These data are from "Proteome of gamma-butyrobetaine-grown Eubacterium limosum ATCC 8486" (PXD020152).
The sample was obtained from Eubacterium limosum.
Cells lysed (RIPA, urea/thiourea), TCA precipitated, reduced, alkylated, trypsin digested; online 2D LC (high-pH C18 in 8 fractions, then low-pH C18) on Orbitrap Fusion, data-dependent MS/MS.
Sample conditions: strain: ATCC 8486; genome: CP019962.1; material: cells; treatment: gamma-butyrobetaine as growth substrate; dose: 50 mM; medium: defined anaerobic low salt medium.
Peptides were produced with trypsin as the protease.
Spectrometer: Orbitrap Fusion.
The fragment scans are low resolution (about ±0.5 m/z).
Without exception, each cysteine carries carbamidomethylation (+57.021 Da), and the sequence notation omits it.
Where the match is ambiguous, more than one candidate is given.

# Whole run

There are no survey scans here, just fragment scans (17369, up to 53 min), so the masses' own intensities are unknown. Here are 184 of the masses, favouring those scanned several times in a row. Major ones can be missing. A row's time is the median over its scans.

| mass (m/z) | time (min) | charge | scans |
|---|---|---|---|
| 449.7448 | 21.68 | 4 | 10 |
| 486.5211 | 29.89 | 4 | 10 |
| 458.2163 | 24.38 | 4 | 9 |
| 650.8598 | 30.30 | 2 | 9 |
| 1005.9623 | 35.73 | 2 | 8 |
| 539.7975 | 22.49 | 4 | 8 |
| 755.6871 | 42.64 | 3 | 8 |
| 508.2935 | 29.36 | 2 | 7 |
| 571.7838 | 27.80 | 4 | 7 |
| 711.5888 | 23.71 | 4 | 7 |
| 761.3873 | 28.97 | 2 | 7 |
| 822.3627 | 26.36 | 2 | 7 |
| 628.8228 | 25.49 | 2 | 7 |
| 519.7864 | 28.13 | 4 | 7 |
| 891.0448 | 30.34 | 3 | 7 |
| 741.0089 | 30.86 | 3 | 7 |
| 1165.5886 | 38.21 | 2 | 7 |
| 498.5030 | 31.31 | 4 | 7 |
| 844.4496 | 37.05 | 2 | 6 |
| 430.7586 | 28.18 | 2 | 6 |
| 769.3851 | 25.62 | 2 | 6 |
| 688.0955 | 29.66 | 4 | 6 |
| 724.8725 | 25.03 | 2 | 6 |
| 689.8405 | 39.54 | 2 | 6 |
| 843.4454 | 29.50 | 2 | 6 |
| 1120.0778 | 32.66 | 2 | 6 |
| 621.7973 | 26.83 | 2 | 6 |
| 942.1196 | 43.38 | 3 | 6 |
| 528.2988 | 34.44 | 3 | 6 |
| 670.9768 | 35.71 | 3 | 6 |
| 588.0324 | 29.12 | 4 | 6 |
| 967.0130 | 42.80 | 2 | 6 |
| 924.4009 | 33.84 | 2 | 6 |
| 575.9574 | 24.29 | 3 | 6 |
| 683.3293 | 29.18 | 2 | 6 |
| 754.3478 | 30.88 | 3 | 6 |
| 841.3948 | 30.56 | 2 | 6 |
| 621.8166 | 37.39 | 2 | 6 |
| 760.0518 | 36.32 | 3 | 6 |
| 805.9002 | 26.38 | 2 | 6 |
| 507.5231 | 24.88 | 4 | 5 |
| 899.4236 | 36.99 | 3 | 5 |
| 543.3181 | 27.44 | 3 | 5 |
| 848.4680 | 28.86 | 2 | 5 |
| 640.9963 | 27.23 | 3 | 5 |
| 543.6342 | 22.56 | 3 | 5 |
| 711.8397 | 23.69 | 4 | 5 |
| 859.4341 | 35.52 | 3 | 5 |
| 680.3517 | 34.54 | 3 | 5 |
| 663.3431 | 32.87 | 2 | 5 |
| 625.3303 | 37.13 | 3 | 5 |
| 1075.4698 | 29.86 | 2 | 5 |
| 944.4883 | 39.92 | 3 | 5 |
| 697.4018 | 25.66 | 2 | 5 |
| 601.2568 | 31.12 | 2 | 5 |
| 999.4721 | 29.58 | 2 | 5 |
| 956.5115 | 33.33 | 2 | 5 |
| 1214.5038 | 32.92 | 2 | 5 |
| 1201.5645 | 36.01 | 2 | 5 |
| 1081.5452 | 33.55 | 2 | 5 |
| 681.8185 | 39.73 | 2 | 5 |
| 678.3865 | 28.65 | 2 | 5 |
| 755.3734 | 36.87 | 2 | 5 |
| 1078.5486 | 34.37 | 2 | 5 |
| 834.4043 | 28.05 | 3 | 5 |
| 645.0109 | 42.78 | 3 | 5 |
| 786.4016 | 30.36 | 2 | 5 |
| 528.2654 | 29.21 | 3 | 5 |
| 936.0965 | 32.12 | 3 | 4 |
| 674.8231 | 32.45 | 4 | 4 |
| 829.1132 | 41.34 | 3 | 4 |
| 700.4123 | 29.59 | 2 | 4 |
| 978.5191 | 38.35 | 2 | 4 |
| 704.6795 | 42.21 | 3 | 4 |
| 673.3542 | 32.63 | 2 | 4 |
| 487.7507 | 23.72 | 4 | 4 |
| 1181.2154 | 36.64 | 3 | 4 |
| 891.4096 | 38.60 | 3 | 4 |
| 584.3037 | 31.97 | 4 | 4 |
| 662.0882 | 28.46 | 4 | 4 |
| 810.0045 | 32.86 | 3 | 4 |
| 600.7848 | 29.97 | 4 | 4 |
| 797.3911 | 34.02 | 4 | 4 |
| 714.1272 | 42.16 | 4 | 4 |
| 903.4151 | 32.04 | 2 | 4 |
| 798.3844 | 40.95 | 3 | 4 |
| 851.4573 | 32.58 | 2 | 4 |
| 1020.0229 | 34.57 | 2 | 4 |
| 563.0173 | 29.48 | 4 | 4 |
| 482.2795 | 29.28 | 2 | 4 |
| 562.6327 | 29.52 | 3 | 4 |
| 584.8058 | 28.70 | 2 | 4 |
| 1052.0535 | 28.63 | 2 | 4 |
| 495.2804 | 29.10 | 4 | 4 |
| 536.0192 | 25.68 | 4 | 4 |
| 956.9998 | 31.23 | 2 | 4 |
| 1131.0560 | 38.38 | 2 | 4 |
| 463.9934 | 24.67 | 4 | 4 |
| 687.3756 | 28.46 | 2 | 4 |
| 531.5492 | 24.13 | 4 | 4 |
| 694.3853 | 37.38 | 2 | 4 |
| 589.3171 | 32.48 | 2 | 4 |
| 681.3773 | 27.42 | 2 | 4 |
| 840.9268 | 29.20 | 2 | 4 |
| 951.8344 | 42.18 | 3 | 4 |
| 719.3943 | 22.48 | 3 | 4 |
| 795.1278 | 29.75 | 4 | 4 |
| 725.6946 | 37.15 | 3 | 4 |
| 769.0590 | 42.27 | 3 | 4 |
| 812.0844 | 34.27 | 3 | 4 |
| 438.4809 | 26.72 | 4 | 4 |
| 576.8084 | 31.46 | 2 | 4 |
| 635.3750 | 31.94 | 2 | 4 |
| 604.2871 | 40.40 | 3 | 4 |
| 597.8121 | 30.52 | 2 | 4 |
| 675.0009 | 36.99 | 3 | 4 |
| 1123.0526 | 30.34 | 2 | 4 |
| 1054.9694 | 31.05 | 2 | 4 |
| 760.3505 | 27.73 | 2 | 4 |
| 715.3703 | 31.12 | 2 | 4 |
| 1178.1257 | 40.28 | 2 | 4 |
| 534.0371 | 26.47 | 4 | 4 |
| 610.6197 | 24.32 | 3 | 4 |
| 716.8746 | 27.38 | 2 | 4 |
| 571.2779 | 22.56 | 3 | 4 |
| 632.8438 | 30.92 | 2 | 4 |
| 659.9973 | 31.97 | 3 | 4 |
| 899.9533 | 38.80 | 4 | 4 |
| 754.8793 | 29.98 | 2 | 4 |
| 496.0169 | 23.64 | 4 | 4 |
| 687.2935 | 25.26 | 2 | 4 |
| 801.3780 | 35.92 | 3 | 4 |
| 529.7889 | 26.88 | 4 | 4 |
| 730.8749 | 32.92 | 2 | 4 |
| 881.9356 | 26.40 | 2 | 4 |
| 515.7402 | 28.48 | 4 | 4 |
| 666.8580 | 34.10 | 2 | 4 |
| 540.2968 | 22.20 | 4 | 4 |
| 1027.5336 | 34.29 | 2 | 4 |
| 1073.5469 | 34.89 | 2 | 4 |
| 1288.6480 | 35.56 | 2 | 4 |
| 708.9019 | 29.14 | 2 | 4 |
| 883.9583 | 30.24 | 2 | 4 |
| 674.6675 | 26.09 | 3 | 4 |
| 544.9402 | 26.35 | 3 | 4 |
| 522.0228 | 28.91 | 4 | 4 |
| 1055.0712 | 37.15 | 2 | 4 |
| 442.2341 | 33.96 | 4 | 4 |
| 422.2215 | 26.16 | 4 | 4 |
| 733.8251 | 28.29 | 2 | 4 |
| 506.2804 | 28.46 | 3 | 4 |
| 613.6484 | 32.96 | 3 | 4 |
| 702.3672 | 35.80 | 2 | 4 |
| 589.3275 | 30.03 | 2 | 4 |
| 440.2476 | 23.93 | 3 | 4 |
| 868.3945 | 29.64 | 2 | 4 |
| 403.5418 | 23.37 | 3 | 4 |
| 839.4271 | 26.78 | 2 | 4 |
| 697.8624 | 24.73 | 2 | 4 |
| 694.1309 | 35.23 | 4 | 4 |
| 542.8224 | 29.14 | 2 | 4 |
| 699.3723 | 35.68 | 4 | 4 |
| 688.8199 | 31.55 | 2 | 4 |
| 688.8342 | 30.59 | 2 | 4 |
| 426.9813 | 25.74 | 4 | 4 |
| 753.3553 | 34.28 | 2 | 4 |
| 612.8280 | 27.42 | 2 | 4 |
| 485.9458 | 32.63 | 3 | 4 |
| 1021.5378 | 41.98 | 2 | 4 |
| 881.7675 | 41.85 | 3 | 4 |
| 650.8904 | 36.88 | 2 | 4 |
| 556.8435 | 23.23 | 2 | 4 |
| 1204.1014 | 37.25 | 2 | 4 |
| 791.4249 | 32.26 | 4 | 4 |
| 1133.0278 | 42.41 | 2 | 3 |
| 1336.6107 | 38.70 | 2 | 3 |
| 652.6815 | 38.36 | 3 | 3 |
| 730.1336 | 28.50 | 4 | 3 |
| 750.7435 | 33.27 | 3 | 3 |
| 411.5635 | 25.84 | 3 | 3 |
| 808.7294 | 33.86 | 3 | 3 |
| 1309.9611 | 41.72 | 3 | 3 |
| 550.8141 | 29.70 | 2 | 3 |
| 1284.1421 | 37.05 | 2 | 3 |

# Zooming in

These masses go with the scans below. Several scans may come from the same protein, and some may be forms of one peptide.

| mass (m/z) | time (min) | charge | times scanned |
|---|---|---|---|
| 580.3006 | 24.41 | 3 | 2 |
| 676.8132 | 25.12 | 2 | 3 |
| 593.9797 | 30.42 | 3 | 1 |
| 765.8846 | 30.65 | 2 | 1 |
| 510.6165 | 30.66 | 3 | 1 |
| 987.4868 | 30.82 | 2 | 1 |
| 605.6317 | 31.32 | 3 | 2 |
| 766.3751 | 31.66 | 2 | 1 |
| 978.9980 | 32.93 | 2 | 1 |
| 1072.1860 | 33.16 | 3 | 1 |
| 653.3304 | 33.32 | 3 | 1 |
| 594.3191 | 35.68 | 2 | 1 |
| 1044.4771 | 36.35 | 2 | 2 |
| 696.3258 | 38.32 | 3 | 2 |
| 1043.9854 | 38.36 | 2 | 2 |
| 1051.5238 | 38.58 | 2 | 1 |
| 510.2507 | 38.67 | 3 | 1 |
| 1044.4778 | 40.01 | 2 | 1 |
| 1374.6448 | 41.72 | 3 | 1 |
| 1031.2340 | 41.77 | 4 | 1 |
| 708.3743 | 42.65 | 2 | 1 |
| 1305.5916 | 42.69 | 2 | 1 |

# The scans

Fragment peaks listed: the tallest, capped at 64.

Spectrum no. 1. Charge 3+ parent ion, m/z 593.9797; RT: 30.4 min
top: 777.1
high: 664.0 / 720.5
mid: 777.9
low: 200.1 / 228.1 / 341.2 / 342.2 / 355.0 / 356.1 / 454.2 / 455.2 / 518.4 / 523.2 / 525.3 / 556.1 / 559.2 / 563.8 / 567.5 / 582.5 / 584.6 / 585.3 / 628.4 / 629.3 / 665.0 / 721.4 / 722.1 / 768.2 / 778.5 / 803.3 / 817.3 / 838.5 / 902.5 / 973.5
ID: NILIAEN[+0.9840]GSVLEVDHR (40%); or another sequence or form (60%)
Source protein: Ribonuclease J (rnj, A0ABT5UKA3), if the peptide is right
Identified fragments: a2+ (200.1), b2+ (228.1), b3+ (341.2), b4+ (454.2), b4+ isotope (455.2), b5+ (525.3), y11++ (628.4), y12++ (664.0), y13++ (720.5), y14++ (777.1)

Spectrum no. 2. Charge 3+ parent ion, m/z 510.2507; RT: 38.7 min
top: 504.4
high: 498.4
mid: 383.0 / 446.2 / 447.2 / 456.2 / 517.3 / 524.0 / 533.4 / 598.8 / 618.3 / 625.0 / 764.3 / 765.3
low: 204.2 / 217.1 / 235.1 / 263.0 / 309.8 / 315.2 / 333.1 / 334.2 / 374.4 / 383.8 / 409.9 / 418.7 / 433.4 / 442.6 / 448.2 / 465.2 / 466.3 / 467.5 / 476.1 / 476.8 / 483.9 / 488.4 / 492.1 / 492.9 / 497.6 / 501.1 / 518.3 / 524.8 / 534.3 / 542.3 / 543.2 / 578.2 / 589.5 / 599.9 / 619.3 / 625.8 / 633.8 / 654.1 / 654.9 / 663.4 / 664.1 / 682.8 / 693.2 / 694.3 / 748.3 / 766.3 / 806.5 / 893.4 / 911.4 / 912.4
ID: FDAMLDAFTALEGK (99%)
Source protein: Basic amino acid ABC transporter substrate-binding protein (B2M23_17540, A0AAC9W4E4)
Identified fragments: y2+ (204.2), b2+ (263.0), y3-H2O+ (315.2), y3+ (333.1), b7++ or y7++ (383.0), y8++ (418.7), y4+ (446.2), b8++ (456.2), b4+ (465.2), parent-H2O+++ (504.4), y5+ (517.3), y5+ isotope (518.3), y10-H2O++ (524.0), b10++ (542.3), b5+ (578.2), y6+ (618.3), y6+ isotope (619.3), y12-H2O++ (625.0), y12++ (633.8), b12++ (663.4), b6+ (693.2), b6+ isotope (694.3), b7+ (764.3), b8+ (911.4), b8+ isotope (912.4)

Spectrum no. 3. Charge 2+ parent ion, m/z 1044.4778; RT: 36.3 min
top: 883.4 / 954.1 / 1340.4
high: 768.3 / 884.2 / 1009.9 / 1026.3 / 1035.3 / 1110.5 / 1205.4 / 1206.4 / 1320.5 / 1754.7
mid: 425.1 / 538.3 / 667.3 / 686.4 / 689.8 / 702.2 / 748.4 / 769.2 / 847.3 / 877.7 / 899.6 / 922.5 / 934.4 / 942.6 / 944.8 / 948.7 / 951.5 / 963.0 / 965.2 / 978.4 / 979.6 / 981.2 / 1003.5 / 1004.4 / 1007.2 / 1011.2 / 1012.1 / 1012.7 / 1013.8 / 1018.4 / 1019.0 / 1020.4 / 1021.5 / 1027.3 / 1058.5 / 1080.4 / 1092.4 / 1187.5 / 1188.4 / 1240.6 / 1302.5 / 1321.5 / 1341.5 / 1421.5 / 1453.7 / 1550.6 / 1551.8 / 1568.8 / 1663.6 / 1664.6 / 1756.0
ID: WFGEDITENIN[+0.9840]TELKDY (99%)
Source protein: Basic amino acid ABC transporter substrate-binding protein (B2M23_17540, A0AAC9W4E4)
Identified fragments: y3+ (425.1), y4+ (538.3), y5+ (667.3), b6+ (748.4), y6+ (768.3), y6+ isotope (769.2), y7+ (883.4), y7+ isotope (884.2), y16++ (951.5), b16++ (954.1), b8+ or y8-H2O+ (978.4), parent-H2O++ (1035.3), b9+ (1092.4), y9+ (1110.5), b10-H2O+ (1187.5), b10-NH3+ (1188.4), b10+ (1205.4), b10+ isotope (1206.4), b11-H2O+ (1302.5), b11+ (1320.5), b11+ isotope (1321.5), y11+ (1340.4), y11+ isotope (1341.5), b12+ (1421.5), y12+ (1453.7), b13+ (1550.6), y13+ (1568.8), b14+ (1663.6), b14+ isotope (1664.6), y15+ (1754.7)

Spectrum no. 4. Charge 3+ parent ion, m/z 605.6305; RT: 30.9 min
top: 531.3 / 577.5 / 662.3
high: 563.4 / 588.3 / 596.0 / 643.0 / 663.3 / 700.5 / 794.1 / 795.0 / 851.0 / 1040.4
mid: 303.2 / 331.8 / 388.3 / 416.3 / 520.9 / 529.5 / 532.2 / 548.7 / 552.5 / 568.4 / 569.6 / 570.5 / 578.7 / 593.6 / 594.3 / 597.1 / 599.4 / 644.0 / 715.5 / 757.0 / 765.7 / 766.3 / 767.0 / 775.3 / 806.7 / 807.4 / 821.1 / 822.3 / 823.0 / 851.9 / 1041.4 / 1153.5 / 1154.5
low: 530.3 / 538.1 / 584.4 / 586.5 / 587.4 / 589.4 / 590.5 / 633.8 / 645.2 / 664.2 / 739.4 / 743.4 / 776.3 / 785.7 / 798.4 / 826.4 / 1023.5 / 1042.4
ID: IDYHPIDGEIMDLQR (99%)
Source protein: Ribonuclease J (rnj, A0ABT5UKA3)
Identified fragments: y2+ (303.2), y5++ (331.8), y6++ (388.3), y3+ (416.3), b9++ (520.9), y4+ (531.3), y4+ isotope (532.2), b10++ (577.5), b11-H2O++ (633.8), b11++ (643.0), y5+ (662.3), y5+ isotope (663.3), b12++ (700.5), b6+ (739.4), b13++ (757.0), y6+ (775.3), y6+ isotope (776.3), y13++ (794.1), b14++ (821.1), b9+ (1040.4), b9+ isotope (1041.4), b10+ (1153.5), b10+ isotope (1154.5)

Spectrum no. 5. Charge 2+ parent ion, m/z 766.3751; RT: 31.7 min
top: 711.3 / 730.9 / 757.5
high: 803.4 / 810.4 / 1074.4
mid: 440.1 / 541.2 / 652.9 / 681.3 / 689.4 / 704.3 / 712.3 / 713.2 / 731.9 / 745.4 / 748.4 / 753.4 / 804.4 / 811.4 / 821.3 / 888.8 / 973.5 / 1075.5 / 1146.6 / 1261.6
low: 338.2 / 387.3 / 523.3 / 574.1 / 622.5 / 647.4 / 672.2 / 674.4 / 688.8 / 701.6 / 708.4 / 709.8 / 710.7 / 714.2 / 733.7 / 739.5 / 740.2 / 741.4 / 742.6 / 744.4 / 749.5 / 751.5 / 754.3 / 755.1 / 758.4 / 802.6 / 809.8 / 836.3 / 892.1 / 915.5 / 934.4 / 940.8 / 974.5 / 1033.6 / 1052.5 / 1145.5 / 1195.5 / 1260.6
ID: IGTN[+0.9840]ATYVPFEYR (98%)
Source protein: Basic amino acid ABC transporter substrate-binding protein (B2M23_17540, A0AAC9W4E4)
Identified fragments: y2+ (338.2), b4+ (387.3), b5-H2O+ (440.1), b6-H2O+ (541.2), y11++ (681.3), b7-H2O+ (704.3), y12++ (709.8), y5+ (711.3), y5+ isotope (712.3), parent-H2O++ (757.5), b8-H2O+ (803.4), y6+ (810.4), y6+ isotope (811.4), b8+ (821.3), y7+ (973.5), y7+ isotope (974.5), y8+ (1074.4), y8+ isotope (1075.5), y9+ (1145.5), y10+ (1260.6)

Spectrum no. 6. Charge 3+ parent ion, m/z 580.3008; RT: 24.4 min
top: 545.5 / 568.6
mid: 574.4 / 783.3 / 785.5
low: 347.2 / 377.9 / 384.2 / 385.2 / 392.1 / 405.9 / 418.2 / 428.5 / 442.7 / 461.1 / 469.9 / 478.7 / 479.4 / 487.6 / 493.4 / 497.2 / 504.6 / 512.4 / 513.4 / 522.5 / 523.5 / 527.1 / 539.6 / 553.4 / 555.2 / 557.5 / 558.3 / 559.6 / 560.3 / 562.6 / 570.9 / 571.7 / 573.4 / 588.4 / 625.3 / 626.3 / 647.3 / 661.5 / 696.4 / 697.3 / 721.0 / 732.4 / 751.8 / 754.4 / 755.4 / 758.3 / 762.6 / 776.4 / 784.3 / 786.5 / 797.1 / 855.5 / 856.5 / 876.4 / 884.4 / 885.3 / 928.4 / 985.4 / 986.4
ID: KVGVQIETTSDYAAEK (99%)
Source protein: Basic amino acid ABC transporter substrate-binding protein (B2M23_17540, A0AAC9W4E4)
Identified fragments: y3+ (347.2), b4+ (384.2), b4+ isotope (385.2), y4+ (418.2), y8++ (442.7), b9++ (478.7), b5+ (512.4), parent-H2O+++ (574.4), b6+ (625.3), b14++ (732.4), b7+ (754.4), b7+ isotope (755.4), y7+ (783.3), y7+ isotope (784.3), b8+ (855.5), y8+ (884.4), y9+ (985.4), y9+ isotope (986.4)

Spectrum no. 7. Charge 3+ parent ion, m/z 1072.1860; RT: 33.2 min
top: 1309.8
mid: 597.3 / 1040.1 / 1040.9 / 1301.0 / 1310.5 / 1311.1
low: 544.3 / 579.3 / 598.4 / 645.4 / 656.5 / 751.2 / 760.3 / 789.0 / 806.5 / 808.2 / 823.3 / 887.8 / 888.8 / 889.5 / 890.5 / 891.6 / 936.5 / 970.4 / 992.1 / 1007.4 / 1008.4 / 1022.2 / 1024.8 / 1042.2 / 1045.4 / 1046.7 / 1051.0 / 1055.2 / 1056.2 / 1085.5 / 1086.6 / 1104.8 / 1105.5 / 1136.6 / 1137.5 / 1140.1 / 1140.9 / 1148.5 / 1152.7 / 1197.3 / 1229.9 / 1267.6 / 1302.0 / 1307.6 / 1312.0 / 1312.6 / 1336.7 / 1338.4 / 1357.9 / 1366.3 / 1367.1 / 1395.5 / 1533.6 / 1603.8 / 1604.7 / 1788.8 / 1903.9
ID: AESPVIPEIAEPAEAVANDPEPVEDTPSQGR (99%)
Source protein: Uncharacterized protein (B2M23_09590, A0AAC9QU87)
Identified fragments: y5+ (544.3), b6-H2O+ (579.3), b6+ (597.3), b6+ isotope (598.4), y6+ (645.4), y12++ (656.5), y7+ (760.3), y15++ (806.5), b8+ (823.3), y8+ (889.5), b9+ (936.5), y9-H2O+ (970.4), b10+ (1007.4), y20++ (1040.1), y10+ (1085.5), y10+ isotope (1086.6), y21++ (1104.8), b11+ (1136.6), b11+ isotope (1137.5), y22++ (1140.1), y25-NH3++ or y25-H2O++ (1301.0), y25++ (1309.8), y26++ (1366.3), b16+ (1603.8), b16+ isotope (1604.7), b19+ (1903.9)

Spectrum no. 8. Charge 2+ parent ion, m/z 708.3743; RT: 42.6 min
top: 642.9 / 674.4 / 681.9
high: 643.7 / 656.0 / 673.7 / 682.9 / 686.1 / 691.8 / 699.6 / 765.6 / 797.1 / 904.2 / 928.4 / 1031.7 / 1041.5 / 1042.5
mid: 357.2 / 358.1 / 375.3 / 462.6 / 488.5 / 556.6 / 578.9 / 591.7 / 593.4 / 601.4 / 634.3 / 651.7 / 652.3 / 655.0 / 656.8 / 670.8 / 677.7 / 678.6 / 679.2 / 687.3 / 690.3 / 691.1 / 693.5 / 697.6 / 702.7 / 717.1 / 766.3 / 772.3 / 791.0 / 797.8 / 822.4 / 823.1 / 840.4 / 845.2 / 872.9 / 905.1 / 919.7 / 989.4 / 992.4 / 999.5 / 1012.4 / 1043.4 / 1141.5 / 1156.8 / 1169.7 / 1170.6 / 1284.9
ID: IGDVWDEILKDL (99%)
Source protein: Uncharacterized protein (B2M23_09590, A0AAC9QU87)
Identified fragments: a4+ or y3-H2O+ (357.2), y3+ (375.3), y5+ (601.4), b11++ or y11-H2O++ (642.9), parent-H2O++ (699.6), b8+ (928.4), y8+ (1031.7), b9+ (1041.5), b10+ (1169.7), b10+ isotope (1170.6)

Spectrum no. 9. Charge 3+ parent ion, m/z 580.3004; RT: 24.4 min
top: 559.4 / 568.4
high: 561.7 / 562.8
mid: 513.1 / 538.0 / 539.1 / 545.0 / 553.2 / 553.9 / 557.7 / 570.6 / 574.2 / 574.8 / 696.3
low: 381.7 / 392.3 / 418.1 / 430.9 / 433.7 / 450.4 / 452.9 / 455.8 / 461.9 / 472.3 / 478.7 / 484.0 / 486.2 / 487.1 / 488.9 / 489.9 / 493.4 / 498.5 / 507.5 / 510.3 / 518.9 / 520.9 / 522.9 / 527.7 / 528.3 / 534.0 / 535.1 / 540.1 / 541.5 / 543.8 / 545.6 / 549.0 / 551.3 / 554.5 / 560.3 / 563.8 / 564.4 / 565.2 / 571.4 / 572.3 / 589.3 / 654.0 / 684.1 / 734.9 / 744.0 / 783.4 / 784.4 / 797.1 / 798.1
Same precursor as scan 6 and at about the same time. The peaks in common include that scan's b9++, y4+ and y7+.
ID: KVGVQIETTSDYAAEK (90%)
Source protein: Basic amino acid ABC transporter substrate-binding protein (B2M23_17540, A0AAC9W4E4)
Identified fragments: y4+ (418.1), b9++ (478.7), y9++ (493.4), y10++ (557.7), y6+ (696.3), y7+ (783.4), y7+ isotope (784.4), b15++ or y15-H2O++ (797.1)

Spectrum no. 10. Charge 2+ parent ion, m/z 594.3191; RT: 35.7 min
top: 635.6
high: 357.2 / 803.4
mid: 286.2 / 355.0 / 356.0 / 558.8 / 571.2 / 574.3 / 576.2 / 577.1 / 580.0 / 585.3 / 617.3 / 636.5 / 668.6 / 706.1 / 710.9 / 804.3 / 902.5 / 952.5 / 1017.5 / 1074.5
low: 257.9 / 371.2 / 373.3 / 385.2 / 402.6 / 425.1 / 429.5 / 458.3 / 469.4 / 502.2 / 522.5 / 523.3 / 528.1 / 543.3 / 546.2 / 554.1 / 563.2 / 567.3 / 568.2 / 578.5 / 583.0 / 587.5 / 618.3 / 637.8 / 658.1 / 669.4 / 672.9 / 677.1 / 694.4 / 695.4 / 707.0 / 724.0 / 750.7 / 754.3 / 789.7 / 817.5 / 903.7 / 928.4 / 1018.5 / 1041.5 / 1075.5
Compared with scan 8, this peptide measures about 228.11 Da lighter. Recurring here: that scan's b8+ and b9+. Moved by the same mass: that scan's y5+ to 373.3 (y3+ here), y8+ to 803.4 (y6+ here).
ID: IGDVWDEILK (99%)
Source protein: Uncharacterized protein (B2M23_09590, A0AAC9QU87)
Identified fragments: b3+ (286.2), a4+ (357.2), y3+ (373.3), b4+ (385.2), y4+ (502.2), b5+ (571.2), parent-H2O++ (585.3), y5+ (617.3), y5+ isotope (618.3), y6+ (803.4), y6+ isotope (804.3), y7+ (902.5), y7+ isotope (903.7), b8+ (928.4), y8+ (1017.5), y8+ isotope (1018.5), b9+ (1041.5), y9+ (1074.5), y9+ isotope (1075.5)

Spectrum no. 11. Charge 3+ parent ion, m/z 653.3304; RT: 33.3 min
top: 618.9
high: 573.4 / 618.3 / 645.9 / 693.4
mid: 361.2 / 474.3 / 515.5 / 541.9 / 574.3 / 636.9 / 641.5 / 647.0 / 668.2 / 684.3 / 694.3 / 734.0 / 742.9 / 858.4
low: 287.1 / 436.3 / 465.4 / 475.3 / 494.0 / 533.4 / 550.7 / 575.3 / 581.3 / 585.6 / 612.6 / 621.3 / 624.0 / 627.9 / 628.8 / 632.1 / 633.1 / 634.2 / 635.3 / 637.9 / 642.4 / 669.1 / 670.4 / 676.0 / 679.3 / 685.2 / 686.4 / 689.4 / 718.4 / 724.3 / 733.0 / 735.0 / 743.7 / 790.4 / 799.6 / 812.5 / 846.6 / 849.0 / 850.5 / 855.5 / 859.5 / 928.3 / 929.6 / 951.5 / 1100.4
ID: TFNMSSPYTAN[+0.9840]GIVIVSR (99%)
Source protein: Basic amino acid ABC transporter substrate-binding protein (B2M23_17540, A0AAC9W4E4)
Identified fragments: y3+ (361.2), y9++ (465.4), y4+ (474.3), y4+ isotope (475.3), b9++ or y10++ (515.5), b10-H2O++ (541.9), y5+ (573.4), y5+ isotope (574.3), b5+ (581.3), b12++ or y12-H2O++ (636.9), y12++ (645.9), b6+ (668.2), b6+ isotope (669.1), b13-H2O++ (684.3), y13++ (689.4), b13++ (693.4), y14++ (733.0), b14-H2O++ (734.0), b14++ (742.9), b16++ (849.0), y16++ (855.5), y8+ (858.4), y8+ isotope (859.5), b8+ (928.3), y9+ (929.6), b10+ (1100.4)

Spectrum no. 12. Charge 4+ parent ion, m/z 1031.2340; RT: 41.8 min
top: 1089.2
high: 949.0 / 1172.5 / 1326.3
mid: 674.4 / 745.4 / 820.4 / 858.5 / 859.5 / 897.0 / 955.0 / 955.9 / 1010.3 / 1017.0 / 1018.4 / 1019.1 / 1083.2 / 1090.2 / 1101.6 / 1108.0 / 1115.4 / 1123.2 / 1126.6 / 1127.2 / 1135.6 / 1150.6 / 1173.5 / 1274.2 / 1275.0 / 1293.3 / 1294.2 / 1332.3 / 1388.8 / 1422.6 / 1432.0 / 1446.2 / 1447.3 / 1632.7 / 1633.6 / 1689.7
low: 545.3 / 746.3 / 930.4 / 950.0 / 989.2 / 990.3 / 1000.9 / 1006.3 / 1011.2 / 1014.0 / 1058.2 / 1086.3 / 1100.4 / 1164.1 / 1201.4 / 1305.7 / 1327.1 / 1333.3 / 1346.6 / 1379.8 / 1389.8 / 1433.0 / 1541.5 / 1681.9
ID: IGTNATYVPFEYRDENNEMVGFDIDMGNAIAEELGVK (90%)
Source protein: Basic amino acid ABC transporter substrate-binding protein (B2M23_17540, A0AAC9W4E4)
Identified fragments: y5+ (545.3), y6+ (674.4), y7+ (745.4), y7+ isotope (746.3), b8+ (820.4), y8+ (858.5), y8+ isotope (859.5), y11+ (1100.4), y29+++ (1101.6), b19++ (1123.2), y21++ (1126.6), b20++ (1172.5), b21++ (1201.4), b22++ (1275.0), y24++ (1305.7), b23++ (1332.3), y13+ (1346.6), b24-H2O++ (1379.8), b24++ (1388.8), b25++ (1446.2), b29++ (1632.7), b30++ (1689.7)

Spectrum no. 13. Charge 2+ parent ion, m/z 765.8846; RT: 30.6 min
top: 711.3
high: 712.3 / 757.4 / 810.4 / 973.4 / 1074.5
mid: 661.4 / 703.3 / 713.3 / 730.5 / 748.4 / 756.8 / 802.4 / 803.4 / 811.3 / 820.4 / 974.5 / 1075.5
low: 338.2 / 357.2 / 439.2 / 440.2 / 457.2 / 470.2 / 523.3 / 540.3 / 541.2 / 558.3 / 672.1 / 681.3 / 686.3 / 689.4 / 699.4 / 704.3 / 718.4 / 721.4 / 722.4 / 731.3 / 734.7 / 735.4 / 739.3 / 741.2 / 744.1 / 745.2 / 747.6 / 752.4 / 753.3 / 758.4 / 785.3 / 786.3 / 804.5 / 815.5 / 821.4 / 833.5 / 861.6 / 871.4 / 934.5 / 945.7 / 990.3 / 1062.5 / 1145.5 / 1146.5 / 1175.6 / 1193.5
Against scan 5, this peptide measures about 0.98 Da lighter. Recurring here: scan 5's y2+, y5+, y6+, y7+, y8+ and y9+.
ID: IGTNATYVPFEYR (99%)
Source protein: Basic amino acid ABC transporter substrate-binding protein (B2M23_17540, A0AAC9W4E4)
Identified fragments: y2+ (338.2), b5-H2O+ (439.2), b5-NH3+ (440.2), b5+ (457.2), b6-H2O+ (540.3), b6+ (558.3), b7-H2O+ (703.3), y5+ (711.3), y5+ isotope (712.3), b7+ (721.4), b7+ isotope (722.4), parent-H2O++ (756.8), b8-H2O+ (802.4), y6+ (810.4), y6+ isotope (811.3), b8+ (820.4), b8+ isotope (821.4), y7+ (973.4), y7+ isotope (974.5), y8+ (1074.5), y8+ isotope (1075.5), y9+ (1145.5), y9+ isotope (1146.5), b11-H2O+ (1175.6), b11+ (1193.5)

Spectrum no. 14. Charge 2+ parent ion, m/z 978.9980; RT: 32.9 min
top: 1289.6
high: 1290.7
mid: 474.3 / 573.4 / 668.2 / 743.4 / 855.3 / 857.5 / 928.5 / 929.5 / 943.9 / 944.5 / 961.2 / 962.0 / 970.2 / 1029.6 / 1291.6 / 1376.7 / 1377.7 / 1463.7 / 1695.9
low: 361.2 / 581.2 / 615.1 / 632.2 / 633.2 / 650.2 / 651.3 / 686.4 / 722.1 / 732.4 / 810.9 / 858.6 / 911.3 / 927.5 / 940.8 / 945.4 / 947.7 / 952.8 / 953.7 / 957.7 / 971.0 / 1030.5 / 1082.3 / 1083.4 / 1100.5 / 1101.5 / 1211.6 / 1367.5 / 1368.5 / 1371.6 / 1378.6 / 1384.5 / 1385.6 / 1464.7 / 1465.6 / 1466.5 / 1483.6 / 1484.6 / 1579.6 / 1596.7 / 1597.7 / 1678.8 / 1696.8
Relative to scan 11, the neutral mass is about 0.99 Da lighter. Shared peaks include scan 11's b5+, b6+, b10+, y3+, y4+ and y5+.
ID: TFNMSSPYTANGIVIVSR (99%)
Source protein: Basic amino acid ABC transporter substrate-binding protein (B2M23_17540, A0AAC9W4E4)
Identified fragments: y3+ (361.2), y4+ (474.3), y5+ (573.4), b5+ (581.2), b6-H2O+ (650.2), b6+ (668.2), y6+ (686.4), y14++ (732.4), y7+ (743.4), y8+ (857.5), y8+ isotope (858.6), b8-NH3+ (911.3), y9+ (928.5), y9+ isotope (929.5), parent-H2O++ (970.2), y10+ (1029.6), y10+ isotope (1030.5), b10-NH3+ (1083.4), b10+ (1100.5), y12+ (1289.6), y12+ isotope (1290.7), b13-NH3+ (1367.5), b13-NH3+ isotope (1368.5), y13+ (1376.7), y13+ isotope (1377.7), b13+ (1384.5), b13+ isotope (1385.6), y14+ (1463.7), y14+ isotope (1464.7), b14-NH3+ (1466.5), b14+ (1483.6), b14+ isotope (1484.6), b15-NH3+ (1579.6), b15+ (1596.7), b15+ isotope (1597.7), b16-NH3+ (1678.8), b16+ (1695.9), b16+ isotope (1696.8)

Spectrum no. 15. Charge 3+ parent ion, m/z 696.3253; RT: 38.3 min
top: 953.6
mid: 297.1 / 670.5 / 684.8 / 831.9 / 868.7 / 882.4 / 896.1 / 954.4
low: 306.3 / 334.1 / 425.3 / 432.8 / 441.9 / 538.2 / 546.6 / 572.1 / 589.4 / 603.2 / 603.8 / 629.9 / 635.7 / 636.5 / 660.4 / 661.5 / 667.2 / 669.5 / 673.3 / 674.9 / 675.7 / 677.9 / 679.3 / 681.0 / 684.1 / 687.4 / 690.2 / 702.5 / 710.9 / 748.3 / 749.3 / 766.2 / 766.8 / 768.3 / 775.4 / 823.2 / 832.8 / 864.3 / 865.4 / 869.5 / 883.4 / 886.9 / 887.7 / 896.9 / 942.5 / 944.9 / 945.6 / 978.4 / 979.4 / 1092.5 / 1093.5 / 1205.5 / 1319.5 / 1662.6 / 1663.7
Compared with scan 3, the neutral mass is about 0.99 Da lighter. Shared peaks include scan 3's b6+, b10+, b16++, y3+, y4+, y5+ and y6+.
ID: WFGEDITENINTELKDY (99%)
Source protein: Basic amino acid ABC transporter substrate-binding protein (B2M23_17540, A0AAC9W4E4)
Identified fragments: y2+ (297.1), b2+ (334.1), y3+ (425.3), y4+ (538.2), b10++ (603.2), b11++ (660.4), y5+ (667.2), y11++ (670.5), b12++ (710.9), b6+ (748.3), b6+ isotope (749.3), y6+ (768.3), b13++ or y13-H2O++ (775.4), b14++ (831.9), y7-H2O+ (864.3), y7-NH3+ (865.4), y7+ (882.4), y7+ isotope (883.4), b15-H2O++ (886.9), b15++ (896.1), b16++ (953.6), b8+ (978.4), b8+ isotope (979.4), b9+ or y9-NH3+ (1092.5), b10+ (1205.5), b11+ (1319.5), b14+ (1662.6)

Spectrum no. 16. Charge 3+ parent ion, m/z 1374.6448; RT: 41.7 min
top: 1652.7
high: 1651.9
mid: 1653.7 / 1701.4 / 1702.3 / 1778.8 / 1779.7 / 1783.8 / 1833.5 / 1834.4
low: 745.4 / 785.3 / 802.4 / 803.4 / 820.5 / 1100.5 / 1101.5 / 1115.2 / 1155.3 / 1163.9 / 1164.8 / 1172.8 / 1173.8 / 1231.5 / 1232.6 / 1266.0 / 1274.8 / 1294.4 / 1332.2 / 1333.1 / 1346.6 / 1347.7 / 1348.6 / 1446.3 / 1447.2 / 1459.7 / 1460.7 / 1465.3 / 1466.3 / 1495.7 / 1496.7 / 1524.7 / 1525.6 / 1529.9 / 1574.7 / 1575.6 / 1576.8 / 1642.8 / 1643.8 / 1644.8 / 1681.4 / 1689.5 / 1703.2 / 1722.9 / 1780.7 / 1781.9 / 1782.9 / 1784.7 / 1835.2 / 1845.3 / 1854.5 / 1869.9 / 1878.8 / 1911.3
The same neutral mass as scan 12, at another charge and at about the same time. The peaks in common include that scan's b8+, b20++, b23++, b25++, y7+, y11+ and y13+.
ID: IGTNATYVPFEYRDENNEMVGFDIDMGNAIAEELGVK (90%)
Source protein: Basic amino acid ABC transporter substrate-binding protein (B2M23_17540, A0AAC9W4E4)
Identified fragments: y7+ (745.4), b8+ (820.5), y11+ (1100.5), y11+ isotope (1101.5), b20++ (1172.8), y12+ (1231.5), y12+ isotope (1232.6), b23++ (1332.2), y13+ (1346.6), y13+ isotope (1347.7), b25++ (1446.3), y14+ (1459.7), y26++ (1465.3), b13-NH3+ (1495.7), y15+ (1574.7), y15+ isotope (1575.6), y29++ (1651.9), y30++ (1701.4), y17+ (1778.8), y17+ isotope (1779.7), y31++ (1782.9), y32++ (1833.5)

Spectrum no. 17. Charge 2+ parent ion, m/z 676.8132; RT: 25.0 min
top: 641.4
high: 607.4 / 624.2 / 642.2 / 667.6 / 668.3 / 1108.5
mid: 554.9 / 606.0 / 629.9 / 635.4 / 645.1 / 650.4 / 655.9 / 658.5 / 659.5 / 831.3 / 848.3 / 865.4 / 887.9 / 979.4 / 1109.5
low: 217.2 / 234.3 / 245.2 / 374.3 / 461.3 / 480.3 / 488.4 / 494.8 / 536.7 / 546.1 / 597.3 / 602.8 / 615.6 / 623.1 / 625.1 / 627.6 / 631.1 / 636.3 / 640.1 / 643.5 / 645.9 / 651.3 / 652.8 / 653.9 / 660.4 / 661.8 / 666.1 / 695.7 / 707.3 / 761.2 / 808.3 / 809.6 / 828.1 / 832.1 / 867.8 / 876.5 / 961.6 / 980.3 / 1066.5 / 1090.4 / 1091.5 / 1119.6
ID: MIENGTDMNLSK (99%)
Source protein: Basic amino acid ABC transporter substrate-binding protein (B2M23_17540, A0AAC9W4E4)
Identified fragments: a2+ (217.2), b2+ (245.2), b3+ (374.3), y4+ (461.3), y10++ (554.9), parent-H2O++ (667.6), y6+ (707.3), b7+ (761.2), y7+ (808.3), y8-NH3+ (848.3), y8+ (865.4), y9+ (979.4), y9+ isotope (980.3), y10-H2O+ (1090.4), y10+ (1108.5), y10+ isotope (1109.5)

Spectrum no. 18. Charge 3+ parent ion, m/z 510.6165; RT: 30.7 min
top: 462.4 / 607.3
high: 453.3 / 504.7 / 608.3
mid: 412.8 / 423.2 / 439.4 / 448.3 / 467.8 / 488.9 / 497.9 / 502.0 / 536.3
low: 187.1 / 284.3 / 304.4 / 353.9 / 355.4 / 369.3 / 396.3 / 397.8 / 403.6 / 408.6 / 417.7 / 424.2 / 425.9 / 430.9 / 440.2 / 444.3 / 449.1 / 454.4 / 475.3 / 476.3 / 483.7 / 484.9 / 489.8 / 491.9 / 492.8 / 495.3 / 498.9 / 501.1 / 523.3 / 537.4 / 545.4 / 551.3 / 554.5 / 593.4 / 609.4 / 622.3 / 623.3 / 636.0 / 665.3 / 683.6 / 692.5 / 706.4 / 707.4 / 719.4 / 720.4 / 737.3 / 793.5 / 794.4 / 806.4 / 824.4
ID: VNHSIADSVALYIK (99%)
Source protein: Ribonuclease J (rnj, A0ABT5UKA3)
Identified fragments: b8++ (412.8), y3+ (423.2), y3+ isotope (424.2), b9-H2O++ (453.3), b9++ (462.4), b10-H2O++ (488.9), b10++ (497.9), parent-H2O+++ (504.7), y4+ (536.3), y4+ isotope (537.4), b5+ (551.3), b11++ (554.5), y5+ (607.3), y5+ isotope (608.3), b6+ (622.3), b6+ isotope (623.3), y6+ (706.4), b7+ (737.3), y7+ (793.5), b8+ (824.4)

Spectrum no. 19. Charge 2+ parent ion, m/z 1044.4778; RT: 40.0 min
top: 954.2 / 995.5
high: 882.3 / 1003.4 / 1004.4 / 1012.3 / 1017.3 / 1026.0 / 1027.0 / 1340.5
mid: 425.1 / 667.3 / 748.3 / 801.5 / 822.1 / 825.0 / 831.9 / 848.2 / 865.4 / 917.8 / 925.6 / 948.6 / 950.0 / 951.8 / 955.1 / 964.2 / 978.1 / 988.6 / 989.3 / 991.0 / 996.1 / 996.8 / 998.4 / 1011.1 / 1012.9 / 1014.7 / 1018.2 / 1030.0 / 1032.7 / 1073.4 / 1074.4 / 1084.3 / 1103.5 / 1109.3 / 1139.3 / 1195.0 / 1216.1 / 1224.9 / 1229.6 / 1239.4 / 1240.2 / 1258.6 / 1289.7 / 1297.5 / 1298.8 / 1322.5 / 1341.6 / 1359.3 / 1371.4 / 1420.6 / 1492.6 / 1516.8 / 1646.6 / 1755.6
Same precursor as scan 3, but 4 min later. A modification may sit on another residue here, which would move the fragments between the two sites. The peaks in common include scan 3's b6+, b16++, y3+, y5+ and y11+.
ID: WFGEDITEN[+0.9840]INTELKDY (95%)
Source protein: Basic amino acid ABC transporter substrate-binding protein (B2M23_17540, A0AAC9W4E4)
Identified fragments: y3+ (425.1), y5+ (667.3), b6+ (748.3), y7-NH3+ (865.4), y7+ (882.3), b16++ (954.2), y8+ (995.5), y10+ (1239.4), y10+ isotope (1240.2), y11-H2O+ (1322.5), y11+ (1340.5), y11+ isotope (1341.6), b14-NH3+ (1646.6)

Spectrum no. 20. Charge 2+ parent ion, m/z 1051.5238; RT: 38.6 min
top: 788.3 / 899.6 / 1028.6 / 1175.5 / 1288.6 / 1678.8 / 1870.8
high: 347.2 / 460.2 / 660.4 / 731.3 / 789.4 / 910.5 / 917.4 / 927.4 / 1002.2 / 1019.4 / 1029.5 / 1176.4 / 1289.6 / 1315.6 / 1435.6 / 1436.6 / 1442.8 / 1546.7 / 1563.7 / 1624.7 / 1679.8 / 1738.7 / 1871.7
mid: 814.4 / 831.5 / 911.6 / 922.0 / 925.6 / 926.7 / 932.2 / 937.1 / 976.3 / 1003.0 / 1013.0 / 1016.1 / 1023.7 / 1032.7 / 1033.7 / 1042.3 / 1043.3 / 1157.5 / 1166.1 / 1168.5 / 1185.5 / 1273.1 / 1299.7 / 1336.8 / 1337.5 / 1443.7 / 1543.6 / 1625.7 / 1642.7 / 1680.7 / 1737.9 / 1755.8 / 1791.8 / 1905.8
ID: VPNIDQFIEEEGATVLN[+0.9840]GR (98%)
Source protein: Uncharacterized protein (B2M23_13005, A0AAC9QVQ1)
Identified fragments: y3+ (347.2), y4+ (460.2), y6+ (660.4), y7+ (731.3), y8+ (788.3), y8+ isotope (789.4), b7+ (814.4), b8-NH3+ (910.5), b8-NH3+ isotope (911.6), y9+ (917.4), b8+ (927.4), y18++ (1002.2), parent-H2O++ (1042.3), y11-H2O+ or a10+ (1157.5), b10-NH3+ (1168.5), y11+ (1175.5), y11+ isotope (1176.4), b10+ (1185.5), y12+ (1288.6), y12+ isotope (1289.6), y13+ (1435.6), y13+ isotope (1436.6), b14+ (1543.6), y14+ (1563.7), b15-H2O+ (1624.7), b15+ (1642.7), y15+ (1678.8), y15+ isotope (1679.8), b16-H2O+ (1737.9), b16+ (1755.8), y16+ (1791.8), b17+ (1870.8), b17+ isotope (1871.7), y17+ (1905.8)

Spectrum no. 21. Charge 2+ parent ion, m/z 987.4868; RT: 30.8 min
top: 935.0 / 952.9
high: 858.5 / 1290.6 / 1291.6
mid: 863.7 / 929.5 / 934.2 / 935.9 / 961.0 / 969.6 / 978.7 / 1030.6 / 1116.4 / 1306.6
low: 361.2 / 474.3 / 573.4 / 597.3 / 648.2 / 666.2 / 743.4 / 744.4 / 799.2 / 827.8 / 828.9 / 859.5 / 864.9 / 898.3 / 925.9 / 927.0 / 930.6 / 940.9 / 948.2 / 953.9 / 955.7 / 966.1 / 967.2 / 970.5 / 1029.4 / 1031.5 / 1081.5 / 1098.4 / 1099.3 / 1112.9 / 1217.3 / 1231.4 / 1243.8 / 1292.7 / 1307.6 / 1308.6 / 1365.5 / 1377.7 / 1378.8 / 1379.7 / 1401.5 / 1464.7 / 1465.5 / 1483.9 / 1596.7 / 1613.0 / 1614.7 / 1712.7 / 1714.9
Relative to scan 11, this peptide measures about 15.99 Da heavier. Recurring here: scan 11's y3+, y4+, y5+, y8+ and y9+. Shifted by that mass, divided by the ion's charge: that scan's b10+ to 1116.4, y16++ to 863.7.
ID: TFNM[+15.9949]SSPYTAN[+0.9840]GIVIVSR (98%)
Source protein: Basic amino acid ABC transporter substrate-binding protein (B2M23_17540, A0AAC9W4E4)
Identified fragments: y3+ (361.2), y4+ (474.3), y5+ (573.4), b6-H2O+ (666.2), y7+ (743.4), y8+ (858.5), y8+ isotope (859.5), y16++ (863.7), y9+ (929.5), y9+ isotope (930.6), parent-H2O++ (978.7), y10+ (1030.6), y10+ isotope (1031.5), b10-H2O+ (1098.4), b10+ (1116.4), b11+ (1231.4), y12+ (1290.6), y12+ isotope (1291.6), y13+ (1377.7), y13+ isotope (1378.8), b13+ (1401.5), y14+ (1464.7), b15-NH3+ (1596.7), b16+ (1712.7)

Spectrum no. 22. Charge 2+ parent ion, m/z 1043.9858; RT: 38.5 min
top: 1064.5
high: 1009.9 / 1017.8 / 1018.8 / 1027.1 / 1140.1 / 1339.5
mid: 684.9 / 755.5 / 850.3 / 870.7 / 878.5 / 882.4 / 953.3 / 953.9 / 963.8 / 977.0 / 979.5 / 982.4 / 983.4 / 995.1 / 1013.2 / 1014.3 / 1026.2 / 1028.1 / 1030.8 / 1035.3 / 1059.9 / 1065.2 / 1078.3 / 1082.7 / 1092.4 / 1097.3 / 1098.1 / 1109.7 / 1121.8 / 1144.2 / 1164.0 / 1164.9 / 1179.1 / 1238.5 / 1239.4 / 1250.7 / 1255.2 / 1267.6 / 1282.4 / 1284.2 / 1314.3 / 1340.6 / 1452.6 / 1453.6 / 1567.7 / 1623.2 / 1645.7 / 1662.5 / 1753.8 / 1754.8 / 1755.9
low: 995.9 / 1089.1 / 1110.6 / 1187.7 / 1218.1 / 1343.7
ID: WFGEDITENINTELKDY (99%)
Source protein: Basic amino acid ABC transporter substrate-binding protein (B2M23_17540, A0AAC9W4E4)
Identified fragments: y7+ (882.4), a9+ (1064.5), b9+ (1092.4), y9+ (1109.7), y9+ isotope (1110.6), y10+ (1238.5), y10+ isotope (1239.4), y11+ (1339.5), y11+ isotope (1340.6), y12+ (1452.6), y12+ isotope (1453.6), y13+ (1567.7), b14-NH3+ (1645.7), y15+ (1753.8), y15+ isotope (1754.8)

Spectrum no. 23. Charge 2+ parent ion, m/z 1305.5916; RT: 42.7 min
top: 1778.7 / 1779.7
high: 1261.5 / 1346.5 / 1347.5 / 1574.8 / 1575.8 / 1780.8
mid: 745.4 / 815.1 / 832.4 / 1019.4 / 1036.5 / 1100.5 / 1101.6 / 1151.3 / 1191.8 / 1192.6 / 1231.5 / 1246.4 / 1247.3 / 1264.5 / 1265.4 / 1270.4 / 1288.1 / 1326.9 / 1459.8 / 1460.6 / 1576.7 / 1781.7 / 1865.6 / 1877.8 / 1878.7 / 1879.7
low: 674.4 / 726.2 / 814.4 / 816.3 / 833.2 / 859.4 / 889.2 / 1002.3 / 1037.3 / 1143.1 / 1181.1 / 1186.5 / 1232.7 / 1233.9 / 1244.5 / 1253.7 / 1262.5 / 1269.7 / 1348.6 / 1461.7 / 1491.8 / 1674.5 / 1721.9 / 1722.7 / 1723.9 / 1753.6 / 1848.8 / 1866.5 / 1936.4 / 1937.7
Relative to scan 12, this peptide measures about 1511.74 Da lighter. The peaks in common include that scan's y6+, y7+, y11+ and y13+.
ID: DENNEMVGFDIDMGNAIAEELGVK (90%)
Source protein: Basic amino acid ABC transporter substrate-binding protein (B2M23_17540, A0AAC9W4E4)
Identified fragments: y6+ (674.4), y7+ (745.4), b7-H2O+ (814.4), b7-NH3+ (815.1), b7+ (832.4), b8+ (889.2), b9-NH3+ (1019.4), b9+ (1036.5), b9+ isotope (1037.3), y11+ (1100.5), y11+ isotope (1101.6), b10+ (1151.3), y12+ (1231.5), y12+ isotope (1232.7), b11-H2O+ (1246.4), b11+ (1264.5), y13+ (1346.5), y13+ isotope (1347.5), y14+ (1459.8), y14+ isotope (1460.6), y15+ (1574.8), y15+ isotope (1575.8), y16+ (1721.9), y16+ isotope (1722.7), y17+ (1778.7), y17+ isotope (1779.7), b17-NH3+ (1848.8), b17+ (1865.6), b17+ isotope (1866.5), y18+ (1877.8)

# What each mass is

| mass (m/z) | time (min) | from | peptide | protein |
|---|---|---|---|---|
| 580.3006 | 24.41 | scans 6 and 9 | KVGVQIETTSDYAAEK | Basic amino acid ABC transporter substrate-binding protein (A0AAC9W4E4) |
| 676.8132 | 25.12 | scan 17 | MIENGTDMNLSK | Basic amino acid ABC transporter substrate-binding protein (A0AAC9W4E4) |
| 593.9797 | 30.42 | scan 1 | NILIAEN[+0.9840]GSVLEVDHR (only a guess) | rnj, if the peptide is right |
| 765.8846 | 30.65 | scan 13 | IGTNATYVPFEYR | Basic amino acid ABC transporter substrate-binding protein (A0AAC9W4E4) |
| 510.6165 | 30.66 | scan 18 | VNHSIADSVALYIK | rnj |
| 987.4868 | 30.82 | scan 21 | TFNM[+15.9949]SSPYTAN[+0.9840]GIVIVSR | Basic amino acid ABC transporter substrate-binding protein (A0AAC9W4E4) |
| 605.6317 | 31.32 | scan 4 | IDYHPIDGEIMDLQR | rnj |
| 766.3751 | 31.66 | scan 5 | IGTN[+0.9840]ATYVPFEYR | Basic amino acid ABC transporter substrate-binding protein (A0AAC9W4E4) |
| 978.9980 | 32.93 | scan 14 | TFNMSSPYTANGIVIVSR | Basic amino acid ABC transporter substrate-binding protein (A0AAC9W4E4) |
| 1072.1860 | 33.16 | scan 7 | AESPVIPEIAEPAEAVANDPEPVEDTPSQGR | Uncharacterized protein (A0AAC9QU87) |
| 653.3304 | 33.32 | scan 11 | TFNMSSPYTAN[+0.9840]GIVIVSR | Basic amino acid ABC transporter substrate-binding protein (A0AAC9W4E4) |
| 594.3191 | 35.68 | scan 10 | IGDVWDEILK | Uncharacterized protein (A0AAC9QU87) |
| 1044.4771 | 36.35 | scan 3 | WFGEDITENIN[+0.9840]TELKDY | Basic amino acid ABC transporter substrate-binding protein (A0AAC9W4E4) |
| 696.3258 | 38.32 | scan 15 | WFGEDITENINTELKDY | Basic amino acid ABC transporter substrate-binding protein (A0AAC9W4E4) |
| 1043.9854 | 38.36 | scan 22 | WFGEDITENINTELKDY | Basic amino acid ABC transporter substrate-binding protein (A0AAC9W4E4) |
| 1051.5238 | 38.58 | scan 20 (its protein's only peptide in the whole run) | VPNIDQFIEEEGATVLN[+0.9840]GR | Uncharacterized protein (A0AAC9QVQ1) (rests on one peptide) |
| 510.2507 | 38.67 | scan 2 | FDAMLDAFTALEGK | Basic amino acid ABC transporter substrate-binding protein (A0AAC9W4E4) |
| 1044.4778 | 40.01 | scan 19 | WFGEDITEN[+0.9840]INTELKDY | Basic amino acid ABC transporter substrate-binding protein (A0AAC9W4E4) |
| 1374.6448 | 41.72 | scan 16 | IGTNATYVPFEYRDENNEMVGFDIDMGNAIAEELGVK | Basic amino acid ABC transporter substrate-binding protein (A0AAC9W4E4) |
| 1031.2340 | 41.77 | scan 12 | IGTNATYVPFEYRDENNEMVGFDIDMGNAIAEELGVK | Basic amino acid ABC transporter substrate-binding protein (A0AAC9W4E4) |
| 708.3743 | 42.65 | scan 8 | IGDVWDEILKDL | Uncharacterized protein (A0AAC9QU87) |
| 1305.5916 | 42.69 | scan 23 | DENNEMVGFDIDMGNAIAEELGVK | Basic amino acid ABC transporter substrate-binding protein (A0AAC9W4E4) |

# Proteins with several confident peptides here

- Scans 2, 3, 5, 6, 9, 11, 12, 13, 14, 15, 16, 17, 19, 21, 22 and 23: 8 peptides of Basic amino acid ABC transporter substrate-binding protein (B2M23_17540, A0AAC9W4E4). These scans cover residues 41-77, 113-130, 146-187 and 257-273 of its 273 residues.
- Scans 4 and 18: 2 peptides of Ribonuclease J (rnj, A0ABT5UKA3). These scans cover residues 167-180 and 194-208 of its 581 residues. Scan 1 may belong here too.
- Scans 7, 8 and 10: 3 peptides of Uncharacterized protein (B2M23_09590, A0AAC9QU87). These scans cover residues 66-96 and 145-156 of its 156 residues.